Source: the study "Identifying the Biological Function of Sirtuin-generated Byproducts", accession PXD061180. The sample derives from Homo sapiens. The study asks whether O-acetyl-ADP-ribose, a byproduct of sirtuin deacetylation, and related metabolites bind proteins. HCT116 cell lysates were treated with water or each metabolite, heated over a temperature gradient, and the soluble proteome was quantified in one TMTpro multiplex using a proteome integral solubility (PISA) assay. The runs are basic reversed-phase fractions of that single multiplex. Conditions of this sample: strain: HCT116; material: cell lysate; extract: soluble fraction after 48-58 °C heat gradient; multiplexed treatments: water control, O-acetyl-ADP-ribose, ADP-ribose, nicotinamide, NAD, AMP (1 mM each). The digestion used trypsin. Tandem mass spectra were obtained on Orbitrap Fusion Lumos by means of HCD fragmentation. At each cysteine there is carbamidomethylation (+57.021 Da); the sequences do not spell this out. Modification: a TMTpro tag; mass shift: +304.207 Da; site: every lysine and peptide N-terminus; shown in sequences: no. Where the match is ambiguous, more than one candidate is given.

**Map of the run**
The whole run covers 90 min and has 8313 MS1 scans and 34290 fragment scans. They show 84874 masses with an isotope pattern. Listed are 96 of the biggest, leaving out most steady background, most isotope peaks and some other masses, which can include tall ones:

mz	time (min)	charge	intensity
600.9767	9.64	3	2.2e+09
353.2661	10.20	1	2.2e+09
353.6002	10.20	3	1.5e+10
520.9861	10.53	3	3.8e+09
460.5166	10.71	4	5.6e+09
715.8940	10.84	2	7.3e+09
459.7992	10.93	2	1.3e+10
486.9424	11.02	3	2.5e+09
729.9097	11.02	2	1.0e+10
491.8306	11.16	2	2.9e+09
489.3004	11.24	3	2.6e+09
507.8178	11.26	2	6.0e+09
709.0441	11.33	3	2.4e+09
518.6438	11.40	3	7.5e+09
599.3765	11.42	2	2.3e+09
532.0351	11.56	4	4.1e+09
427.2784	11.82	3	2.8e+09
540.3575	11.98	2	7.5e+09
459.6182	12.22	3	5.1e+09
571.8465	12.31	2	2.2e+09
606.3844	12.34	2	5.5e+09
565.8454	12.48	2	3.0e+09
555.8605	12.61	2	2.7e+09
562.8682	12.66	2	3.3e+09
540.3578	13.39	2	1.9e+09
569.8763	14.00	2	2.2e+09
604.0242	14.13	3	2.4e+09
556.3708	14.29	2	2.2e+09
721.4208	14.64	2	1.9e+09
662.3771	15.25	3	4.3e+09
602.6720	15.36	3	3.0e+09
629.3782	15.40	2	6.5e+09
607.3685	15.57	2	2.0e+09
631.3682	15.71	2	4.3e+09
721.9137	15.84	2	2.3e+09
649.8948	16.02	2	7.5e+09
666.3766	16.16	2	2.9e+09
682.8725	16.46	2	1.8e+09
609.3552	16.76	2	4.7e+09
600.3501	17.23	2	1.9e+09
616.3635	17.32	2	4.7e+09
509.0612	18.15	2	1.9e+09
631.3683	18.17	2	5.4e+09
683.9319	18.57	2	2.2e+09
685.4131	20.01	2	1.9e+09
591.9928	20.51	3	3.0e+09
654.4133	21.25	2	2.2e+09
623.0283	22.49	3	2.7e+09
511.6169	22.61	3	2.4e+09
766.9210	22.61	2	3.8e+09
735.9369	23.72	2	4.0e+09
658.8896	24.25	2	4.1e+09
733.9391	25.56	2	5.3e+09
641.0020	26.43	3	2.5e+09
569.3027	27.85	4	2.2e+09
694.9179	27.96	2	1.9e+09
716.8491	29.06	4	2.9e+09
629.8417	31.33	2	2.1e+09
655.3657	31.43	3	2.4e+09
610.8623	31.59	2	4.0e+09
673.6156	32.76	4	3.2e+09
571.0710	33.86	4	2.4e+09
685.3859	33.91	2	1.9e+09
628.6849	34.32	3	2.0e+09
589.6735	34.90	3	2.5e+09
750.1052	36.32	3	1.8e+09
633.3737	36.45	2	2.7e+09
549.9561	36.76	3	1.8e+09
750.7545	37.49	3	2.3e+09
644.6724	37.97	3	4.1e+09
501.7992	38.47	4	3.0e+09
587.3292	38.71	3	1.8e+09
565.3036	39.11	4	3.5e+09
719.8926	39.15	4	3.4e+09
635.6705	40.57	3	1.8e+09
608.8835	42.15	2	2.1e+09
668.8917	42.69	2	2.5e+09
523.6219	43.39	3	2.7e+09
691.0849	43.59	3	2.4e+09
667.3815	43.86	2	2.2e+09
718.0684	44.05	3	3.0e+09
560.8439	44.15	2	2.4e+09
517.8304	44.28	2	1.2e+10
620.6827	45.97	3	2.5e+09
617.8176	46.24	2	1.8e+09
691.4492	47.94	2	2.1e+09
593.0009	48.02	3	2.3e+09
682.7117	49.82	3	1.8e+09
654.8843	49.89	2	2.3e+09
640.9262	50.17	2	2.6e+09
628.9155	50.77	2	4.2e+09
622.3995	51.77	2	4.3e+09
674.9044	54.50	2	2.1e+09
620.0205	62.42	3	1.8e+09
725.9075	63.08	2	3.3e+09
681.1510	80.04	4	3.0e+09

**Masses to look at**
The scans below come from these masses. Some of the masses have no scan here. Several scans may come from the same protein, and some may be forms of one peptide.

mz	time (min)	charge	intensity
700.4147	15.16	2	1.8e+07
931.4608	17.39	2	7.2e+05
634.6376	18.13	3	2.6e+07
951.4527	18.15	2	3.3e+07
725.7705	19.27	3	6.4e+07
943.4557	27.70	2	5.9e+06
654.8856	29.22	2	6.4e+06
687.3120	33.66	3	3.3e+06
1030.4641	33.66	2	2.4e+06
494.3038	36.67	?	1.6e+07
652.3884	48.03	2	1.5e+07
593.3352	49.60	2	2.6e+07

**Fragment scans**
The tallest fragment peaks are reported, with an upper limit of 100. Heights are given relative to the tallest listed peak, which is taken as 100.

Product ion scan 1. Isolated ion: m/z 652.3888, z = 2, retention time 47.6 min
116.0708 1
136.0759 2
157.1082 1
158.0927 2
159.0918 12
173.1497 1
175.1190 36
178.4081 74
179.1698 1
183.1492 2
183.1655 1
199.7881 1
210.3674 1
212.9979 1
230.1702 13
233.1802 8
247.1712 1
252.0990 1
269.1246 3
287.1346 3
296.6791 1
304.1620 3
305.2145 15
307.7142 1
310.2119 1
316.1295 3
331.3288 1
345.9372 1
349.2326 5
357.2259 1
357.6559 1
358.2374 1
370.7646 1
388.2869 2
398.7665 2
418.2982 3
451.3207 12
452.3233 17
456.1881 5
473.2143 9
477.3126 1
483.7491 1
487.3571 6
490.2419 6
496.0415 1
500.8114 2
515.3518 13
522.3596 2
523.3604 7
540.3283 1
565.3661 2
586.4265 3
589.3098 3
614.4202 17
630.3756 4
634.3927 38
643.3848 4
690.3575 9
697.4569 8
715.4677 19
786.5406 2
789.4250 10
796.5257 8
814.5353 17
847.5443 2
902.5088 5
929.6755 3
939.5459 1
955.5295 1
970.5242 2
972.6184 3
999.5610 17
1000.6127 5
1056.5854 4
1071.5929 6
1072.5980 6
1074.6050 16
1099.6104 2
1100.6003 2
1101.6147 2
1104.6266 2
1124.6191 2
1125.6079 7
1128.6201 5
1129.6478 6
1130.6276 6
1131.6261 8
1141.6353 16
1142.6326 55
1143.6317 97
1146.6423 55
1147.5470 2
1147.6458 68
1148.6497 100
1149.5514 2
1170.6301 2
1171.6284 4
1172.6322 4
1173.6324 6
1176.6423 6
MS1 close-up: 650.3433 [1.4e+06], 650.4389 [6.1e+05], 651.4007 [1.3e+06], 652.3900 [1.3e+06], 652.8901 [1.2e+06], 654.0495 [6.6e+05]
Interpretation: PIVTVWER, almost certain
Peak labels: 157.11 is y1-H2O | 158.09 is y1-NH3 | 159.09 is imm. W | 175.12 is y1 | 287.13 is y2-NH3 | 304.16 is y2 | 305.21 is cleaved tag | 473.21 is y3-NH3 | 487.36 is a2 | 490.24 is y3 | 515.35 is b2 | 586.43 is a3 | 589.31 is y4 | 614.42 is b3 | 643.38 is p-H2O^2+ | 690.36 is y5 | 697.46 is b4-H2O | 715.47 is b4 | 786.54 is a5 | 789.43 is y6 | 796.53 is b5-H2O | 814.54 is b5 | 902.51 is y7 | 972.62 is a6 | 1000.61 is b6 | 1129.65 is b7

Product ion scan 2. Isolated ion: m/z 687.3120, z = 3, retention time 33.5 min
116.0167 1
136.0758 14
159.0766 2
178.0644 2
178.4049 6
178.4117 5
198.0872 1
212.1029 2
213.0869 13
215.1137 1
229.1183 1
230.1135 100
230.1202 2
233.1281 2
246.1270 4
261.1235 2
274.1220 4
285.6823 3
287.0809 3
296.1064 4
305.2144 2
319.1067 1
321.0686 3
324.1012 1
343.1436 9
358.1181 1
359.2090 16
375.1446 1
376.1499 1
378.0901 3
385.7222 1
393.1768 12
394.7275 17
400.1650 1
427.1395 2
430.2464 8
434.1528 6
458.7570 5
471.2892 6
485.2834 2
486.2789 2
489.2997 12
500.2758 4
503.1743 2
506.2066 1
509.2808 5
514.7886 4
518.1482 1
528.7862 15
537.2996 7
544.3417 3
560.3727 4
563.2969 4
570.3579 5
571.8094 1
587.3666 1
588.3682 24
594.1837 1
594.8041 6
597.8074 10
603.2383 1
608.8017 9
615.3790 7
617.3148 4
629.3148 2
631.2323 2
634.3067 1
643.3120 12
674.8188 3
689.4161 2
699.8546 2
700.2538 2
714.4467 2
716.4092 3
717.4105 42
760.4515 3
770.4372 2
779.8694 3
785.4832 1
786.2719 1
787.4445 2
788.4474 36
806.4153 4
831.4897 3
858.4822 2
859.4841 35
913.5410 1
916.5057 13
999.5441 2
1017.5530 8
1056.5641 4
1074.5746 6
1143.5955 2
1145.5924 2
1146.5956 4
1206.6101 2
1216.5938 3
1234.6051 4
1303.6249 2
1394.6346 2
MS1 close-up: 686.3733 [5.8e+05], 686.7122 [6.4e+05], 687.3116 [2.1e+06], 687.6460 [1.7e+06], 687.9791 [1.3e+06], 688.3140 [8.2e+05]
Interpretation: PSVEAAGTGCCLCYPN, almost certain
Peak labels: 136.08 is imm. Y | 159.08 is internal GT | 212.10 is y2-H2O | 213.09 is y2-NH3 | 229.12 is internal VE | 230.11 is y2 | 233.13 is internal YP-CO | 246.13 is internal CL-CO | 261.12 is internal YP | 274.12 is internal CL | 296.11 is internal CY-CO | 305.21 is cleaved tag | 319.11 is internal TGC | 321.07 is internal CC | 324.10 is internal CY | 376.15 is y3-NH3 | 378.09 is internal GCC | 393.18 is y3 | 434.15 is internal CCL | 471.29 is b2-H2O | 489.30 is b2 | 560.37 is a3 | 570.36 is b3-H2O | 588.37 is b3 | 594.18 is internal CCLC | 689.42 is a4 | 717.41 is b4 | 760.45 is a5 | 770.44 is b5-H2O | 788.45 is b5 | 831.49 is a6 | 859.48 is b6 | 916.51 is b7 | 999.54 is b8-H2O | 1017.55 is b8 | 1056.56 is b9-H2O | 1074.57 is b9 | 1206.61 is a10 | 1216.59 is b10-H2O | 1234.61 is b10 | 1394.63 is b11

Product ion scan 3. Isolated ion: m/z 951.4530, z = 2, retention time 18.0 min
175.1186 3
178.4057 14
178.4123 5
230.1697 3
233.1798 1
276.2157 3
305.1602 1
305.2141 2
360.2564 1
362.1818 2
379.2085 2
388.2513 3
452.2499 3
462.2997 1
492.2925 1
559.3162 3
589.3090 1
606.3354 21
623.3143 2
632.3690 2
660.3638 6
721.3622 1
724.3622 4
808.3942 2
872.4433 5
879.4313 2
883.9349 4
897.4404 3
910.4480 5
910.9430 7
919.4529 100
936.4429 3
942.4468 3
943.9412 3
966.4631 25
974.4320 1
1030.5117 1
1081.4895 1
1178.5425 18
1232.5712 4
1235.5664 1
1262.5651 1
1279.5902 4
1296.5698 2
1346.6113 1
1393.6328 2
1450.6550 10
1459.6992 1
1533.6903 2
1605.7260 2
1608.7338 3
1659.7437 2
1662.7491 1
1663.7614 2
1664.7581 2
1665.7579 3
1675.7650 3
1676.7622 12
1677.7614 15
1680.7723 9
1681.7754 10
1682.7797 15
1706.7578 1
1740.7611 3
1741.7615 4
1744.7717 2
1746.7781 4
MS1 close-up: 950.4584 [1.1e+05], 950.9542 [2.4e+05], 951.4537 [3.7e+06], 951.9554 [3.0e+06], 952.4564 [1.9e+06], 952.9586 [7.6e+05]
Interpretation: M[Oxidation]GNTPDSASDNLGFR, almost certain
Peak labels: 175.12 is y1 | 305.16 is y2-NH3 | 305.21 is cleaved tag | 362.18 is y3-NH3 | 379.21 is y3 | 452.25 is b1 | 492.29 is y4 | 559.32 is b3-CH4SO | 589.31 is y5-NH3 | 606.34 is y5 | 623.31 is b3 | 660.36 is b4-CH4SO | 721.36 is y6 | 724.36 is b4 | 808.39 is y7 | 872.44 is b6-CH4SO | 879.43 is y8 | 919.45 is p-CH4SO^2+ | 936.44 is b6 | 942.45 is p-H2O^2+ | 966.46 is y9 | 1030.51 is b8-CH4SO | 1081.49 is y10 | 1178.54 is y11 | 1232.57 is b10-CH4SO | 1262.57 is y12-NH3 | 1279.59 is y12 | 1296.57 is b10 | 1346.61 is b11-CH4SO | 1393.63 is y13 | 1450.66 is y14 | 1459.70 is b12-CH4SO

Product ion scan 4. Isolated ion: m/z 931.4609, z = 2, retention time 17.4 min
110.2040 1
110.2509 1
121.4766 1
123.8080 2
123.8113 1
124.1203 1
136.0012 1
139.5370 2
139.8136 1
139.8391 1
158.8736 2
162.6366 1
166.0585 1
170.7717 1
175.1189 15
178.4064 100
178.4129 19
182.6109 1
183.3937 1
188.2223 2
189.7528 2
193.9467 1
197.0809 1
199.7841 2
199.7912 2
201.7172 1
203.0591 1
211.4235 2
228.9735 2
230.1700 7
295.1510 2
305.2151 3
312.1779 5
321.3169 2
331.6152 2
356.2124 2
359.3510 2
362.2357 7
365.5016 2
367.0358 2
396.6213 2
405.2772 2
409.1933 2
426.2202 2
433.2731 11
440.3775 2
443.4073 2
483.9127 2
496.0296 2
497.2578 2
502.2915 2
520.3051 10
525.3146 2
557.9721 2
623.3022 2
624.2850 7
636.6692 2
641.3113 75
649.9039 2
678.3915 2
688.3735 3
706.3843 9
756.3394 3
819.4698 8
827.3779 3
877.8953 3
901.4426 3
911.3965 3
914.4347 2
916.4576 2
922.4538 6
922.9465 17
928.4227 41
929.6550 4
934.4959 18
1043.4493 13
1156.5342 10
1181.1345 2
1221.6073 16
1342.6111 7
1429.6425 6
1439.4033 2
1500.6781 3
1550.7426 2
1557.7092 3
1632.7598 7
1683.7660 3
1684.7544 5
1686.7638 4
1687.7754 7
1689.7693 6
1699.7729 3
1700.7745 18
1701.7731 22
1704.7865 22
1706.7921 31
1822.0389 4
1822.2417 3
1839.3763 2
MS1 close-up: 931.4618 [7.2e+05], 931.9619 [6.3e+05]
Interpretation: GASWIDTADGSANHR, almost certain
Peak labels: 175.12 is y1 | 295.15 is y2-NH3 | 305.22 is cleaved tag | 312.18 is y2 | 362.24 is b1 | 405.28 is a2 | 409.19 is y3-NH3 | 426.22 is y3 | 433.27 is b2 | 497.26 is y4 | 502.29 is b3-H2O | 520.31 is b3 | 623.30 is y6-H2O | 624.29 is y6-NH3 | 641.31 is y6 | 678.39 is a4 | 688.37 is b4-H2O | 706.38 is b4 | 756.34 is y7 | 819.47 is b5 | 827.38 is y8 | 911.40 is y9-NH3 | 922.45 is p-H2O^2+ | 922.95 is p-NH3^2+ | 928.42 is y9 | 934.50 is b6 | 1043.45 is y10 | 1156.53 is y11 | 1221.61 is b9 | 1342.61 is y12 | 1429.64 is y13 | 1500.68 is y14 | 1550.74 is b13

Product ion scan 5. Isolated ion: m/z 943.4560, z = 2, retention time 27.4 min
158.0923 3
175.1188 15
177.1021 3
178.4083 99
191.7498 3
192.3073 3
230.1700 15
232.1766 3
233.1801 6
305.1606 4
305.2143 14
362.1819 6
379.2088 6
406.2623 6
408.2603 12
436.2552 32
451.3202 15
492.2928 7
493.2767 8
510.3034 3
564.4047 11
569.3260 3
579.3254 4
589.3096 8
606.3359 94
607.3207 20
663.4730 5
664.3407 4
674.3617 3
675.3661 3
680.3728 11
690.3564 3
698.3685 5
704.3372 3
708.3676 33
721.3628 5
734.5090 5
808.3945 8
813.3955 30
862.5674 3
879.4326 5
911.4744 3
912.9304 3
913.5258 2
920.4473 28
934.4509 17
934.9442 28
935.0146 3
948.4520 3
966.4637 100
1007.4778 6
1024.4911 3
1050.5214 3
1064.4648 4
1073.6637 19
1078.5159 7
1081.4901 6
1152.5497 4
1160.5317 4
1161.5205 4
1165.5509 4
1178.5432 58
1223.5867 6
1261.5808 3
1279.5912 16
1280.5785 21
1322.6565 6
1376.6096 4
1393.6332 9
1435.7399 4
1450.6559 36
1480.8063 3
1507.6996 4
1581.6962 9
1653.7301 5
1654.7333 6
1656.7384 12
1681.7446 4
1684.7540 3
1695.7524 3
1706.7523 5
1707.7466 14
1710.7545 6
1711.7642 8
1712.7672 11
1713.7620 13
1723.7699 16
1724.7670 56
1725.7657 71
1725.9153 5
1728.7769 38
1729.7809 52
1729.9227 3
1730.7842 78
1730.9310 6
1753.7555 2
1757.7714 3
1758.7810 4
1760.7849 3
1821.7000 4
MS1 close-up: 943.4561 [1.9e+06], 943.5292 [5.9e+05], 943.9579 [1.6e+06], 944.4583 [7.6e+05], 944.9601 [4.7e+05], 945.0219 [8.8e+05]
Compared with scan 3, the neutral mass is about 15.99 Da lighter. The peaks in common include that scan's y7, y8, y9, y10, y11, y12, y13 and y14. Moved by the same mass: scan 3's b1 to 436.26, b3 to 607.32, b4 to 708.37, b6 to 920.45, b10 to 1280.58.
Interpretation: MGNTPDSASDNLGFR, almost certain
Peak labels: 158.09 is y1-NH3 | 175.12 is y1 | 305.16 is y2-NH3 | 305.21 is cleaved tag | 362.18 is y3-NH3 | 379.21 is y3 | 408.26 is a1 | 436.26 is b1 | 492.29 is y4 | 493.28 is b2 | 579.33 is a3 | 589.31 is b3-H2O | 606.34 is y5 | 607.32 is b3 | 680.37 is a4 | 690.36 is b4-H2O | 704.34 is y6-NH3 | 708.37 is b4 | 721.36 is y6 | 808.39 is y7 | 879.43 is y8 | 920.45 is b6 | 934.45 is p-H2O^2+ | 934.94 is p-NH3^2+ | 948.45 is y9-H2O | 966.46 is y9 | 1007.48 is b7 | 1050.52 is a8 | 1064.46 is y10-NH3 | 1078.52 is b8 | 1081.49 is y10 | 1160.53 is y11-H2O | 1161.52 is y11-NH3 | 1165.55 is b9 | 1178.54 is y11 | 1261.58 is y12-H2O | 1279.59 is y12 | 1280.58 is b10 | 1376.61 is b11-H2O | 1393.63 is y13 | 1450.66 is y14 | 1507.70 is b12

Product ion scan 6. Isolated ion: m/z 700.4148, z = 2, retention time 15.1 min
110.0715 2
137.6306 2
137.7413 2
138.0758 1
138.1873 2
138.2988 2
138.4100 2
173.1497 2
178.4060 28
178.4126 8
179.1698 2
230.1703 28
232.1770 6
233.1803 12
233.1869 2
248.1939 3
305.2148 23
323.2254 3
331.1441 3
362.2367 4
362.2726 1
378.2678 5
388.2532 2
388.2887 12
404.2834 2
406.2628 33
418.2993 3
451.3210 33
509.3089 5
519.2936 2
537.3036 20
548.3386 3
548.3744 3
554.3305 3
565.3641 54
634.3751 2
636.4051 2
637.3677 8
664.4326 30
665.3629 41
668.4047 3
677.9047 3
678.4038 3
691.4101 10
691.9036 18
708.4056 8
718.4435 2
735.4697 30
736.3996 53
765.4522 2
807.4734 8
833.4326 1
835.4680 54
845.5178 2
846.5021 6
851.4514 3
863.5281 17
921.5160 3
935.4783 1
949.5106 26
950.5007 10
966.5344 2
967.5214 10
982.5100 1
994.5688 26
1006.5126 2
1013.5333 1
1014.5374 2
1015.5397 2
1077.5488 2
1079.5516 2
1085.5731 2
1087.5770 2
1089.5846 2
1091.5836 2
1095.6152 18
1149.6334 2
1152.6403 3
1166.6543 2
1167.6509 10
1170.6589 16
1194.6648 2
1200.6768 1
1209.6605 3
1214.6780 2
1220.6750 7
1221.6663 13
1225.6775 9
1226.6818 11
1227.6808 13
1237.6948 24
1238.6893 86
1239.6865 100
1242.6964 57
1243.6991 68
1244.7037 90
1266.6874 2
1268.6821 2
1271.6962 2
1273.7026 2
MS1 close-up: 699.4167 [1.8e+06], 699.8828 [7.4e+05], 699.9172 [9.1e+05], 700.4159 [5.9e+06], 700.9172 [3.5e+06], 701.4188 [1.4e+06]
Interpretation: TMQAVNK, almost certain
Peak labels: 305.21 is cleaved tag | 331.14 is internal MQA | 378.27 is a1 | 406.26 is b1 | 451.32 is y1 | 509.31 is a2 | 519.29 is b2-H2O | 537.30 is b2 | 548.34 is y2-NH3 | 565.36 is y2 | 637.37 is a3 | 664.43 is y3 | 665.36 is b3 | 691.41 is p-H2O^2+ | 691.90 is p-NH3^2+ | 708.41 is a4 | 718.44 is y4-NH3 | 735.47 is y4 | 736.40 is b4 | 807.47 is a5 | 835.47 is b5 | 846.50 is y5-NH3 | 863.53 is y5 | 921.52 is a6 | 949.51 is b6 | 994.57 is y6

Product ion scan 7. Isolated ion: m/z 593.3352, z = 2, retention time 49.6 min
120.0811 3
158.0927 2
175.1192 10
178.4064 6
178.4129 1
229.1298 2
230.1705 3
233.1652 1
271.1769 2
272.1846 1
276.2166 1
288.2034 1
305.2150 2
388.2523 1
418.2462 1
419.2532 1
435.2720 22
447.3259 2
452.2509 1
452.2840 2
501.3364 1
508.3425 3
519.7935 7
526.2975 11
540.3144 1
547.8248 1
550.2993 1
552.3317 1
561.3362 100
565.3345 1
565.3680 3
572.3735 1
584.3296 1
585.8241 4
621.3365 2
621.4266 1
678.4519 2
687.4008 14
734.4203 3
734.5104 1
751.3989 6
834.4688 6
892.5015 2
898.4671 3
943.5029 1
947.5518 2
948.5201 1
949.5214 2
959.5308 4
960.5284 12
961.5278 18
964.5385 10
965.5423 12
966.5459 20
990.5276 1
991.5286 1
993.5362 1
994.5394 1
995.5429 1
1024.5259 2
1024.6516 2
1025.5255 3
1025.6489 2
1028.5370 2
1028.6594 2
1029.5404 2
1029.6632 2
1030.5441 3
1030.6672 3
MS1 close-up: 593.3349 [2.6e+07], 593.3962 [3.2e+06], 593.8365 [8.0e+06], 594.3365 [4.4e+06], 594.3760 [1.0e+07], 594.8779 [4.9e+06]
Interpretation: M[Oxidation]LADFLR, highly likely; else M[Oxidation]IADFLR, less likely
These differ only by I and L, which have the same mass.
Peak labels (top candidate): 120.08 is imm. F | 158.09 is y1-NH3 | 175.12 is y1 | 271.18 is y2-NH3 | 288.20 is y2 | 305.22 is cleaved tag | 418.25 is y3-NH3 | 435.27 is y3 | 452.25 is b1 | 501.34 is b2-CH4SO | 550.30 is y4 | 561.34 is p-CH4SO^2+ | 565.33 is b2 | 572.37 is b3-CH4SO | 584.33 is p-H2O^2+ | 621.34 is y5 | 687.40 is b4-CH4SO | 734.42 is y6 | 751.40 is b4 | 834.47 is b5-CH4SO | 898.47 is b5 | 947.55 is b6-CH4SO | 993.54 is b6-H2O | 994.54 is b6-H2O isotope | 995.54 is b6-H2O 2nd isotope

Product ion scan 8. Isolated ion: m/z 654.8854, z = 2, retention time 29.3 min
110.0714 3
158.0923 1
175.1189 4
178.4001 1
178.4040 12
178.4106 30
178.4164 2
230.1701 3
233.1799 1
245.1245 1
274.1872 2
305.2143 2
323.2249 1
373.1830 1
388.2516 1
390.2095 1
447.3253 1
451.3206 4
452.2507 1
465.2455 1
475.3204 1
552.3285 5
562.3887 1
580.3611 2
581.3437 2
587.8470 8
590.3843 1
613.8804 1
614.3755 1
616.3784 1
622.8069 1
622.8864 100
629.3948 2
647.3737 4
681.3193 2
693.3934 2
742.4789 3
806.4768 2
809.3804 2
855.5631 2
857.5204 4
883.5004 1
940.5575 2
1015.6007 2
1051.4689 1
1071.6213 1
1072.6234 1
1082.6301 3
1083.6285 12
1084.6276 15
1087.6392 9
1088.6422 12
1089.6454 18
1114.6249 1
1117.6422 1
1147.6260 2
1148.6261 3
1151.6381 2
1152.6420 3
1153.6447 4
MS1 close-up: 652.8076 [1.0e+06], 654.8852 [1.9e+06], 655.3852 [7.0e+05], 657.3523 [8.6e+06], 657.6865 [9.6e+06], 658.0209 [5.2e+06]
Interpretation: M[Oxidation]LQLIQSR, highly likely
Peak labels: 158.09 is y1-NH3 | 175.12 is y1 | 245.12 is y2-NH3 | 305.21 is cleaved tag | 373.18 is y3-NH3 | 390.21 is y3 | 452.25 is b1 | 616.38 is y5 | 622.89 is p-CH4SO^2+ | 629.39 is b3-CH4SO | 693.39 is b3 | 742.48 is b4-CH4SO | 806.48 is b4 | 855.56 is b5-CH4SO | 857.52 is y7

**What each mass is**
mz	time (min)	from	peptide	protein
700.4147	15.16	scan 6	TMQAVNK	CHMP2B
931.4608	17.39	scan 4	GASWIDTADGSANHR	SUMF2
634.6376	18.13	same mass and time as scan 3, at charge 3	M[Oxidation]GNTPDSASDNLGFR	SUMF2
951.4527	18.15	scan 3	M[Oxidation]GNTPDSASDNLGFR	SUMF2
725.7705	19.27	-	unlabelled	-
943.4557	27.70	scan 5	MGNTPDSASDNLGFR	SUMF2
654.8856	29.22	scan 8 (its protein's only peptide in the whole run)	M[Oxidation]LQLIQSR	ERGIC2 (rests on one peptide)
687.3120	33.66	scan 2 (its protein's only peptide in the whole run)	PSVEAAGTGCCLCYPN	TSPAN15 (rests on one peptide)
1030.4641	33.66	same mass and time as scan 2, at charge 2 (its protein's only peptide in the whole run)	PSVEAAGTGCCLCYPN	TSPAN15 (rests on one peptide)
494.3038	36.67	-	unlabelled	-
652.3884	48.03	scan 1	PIVTVWER	RPRD1A
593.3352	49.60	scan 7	M[Oxidation]LADFLR	RPRD1A (or a close relative)

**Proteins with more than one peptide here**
- Scans 1 and 7: 2 peptides of Regulation of nuclear pre-mRNA domain-containing protein 1A (RPRD1A, Q96P16). These scans cover residues 39-46 and 243-249 of its 312 residues. 1 of the peptides could also come from a close relative.
- Scans 3, 4 and 5: 2 peptides of Inactive C-alpha-formylglycine-generating enzyme 2 (SUMF2, Q8NBJ7). These scans cover residues 254-268 and 275-289 of its 301 residues.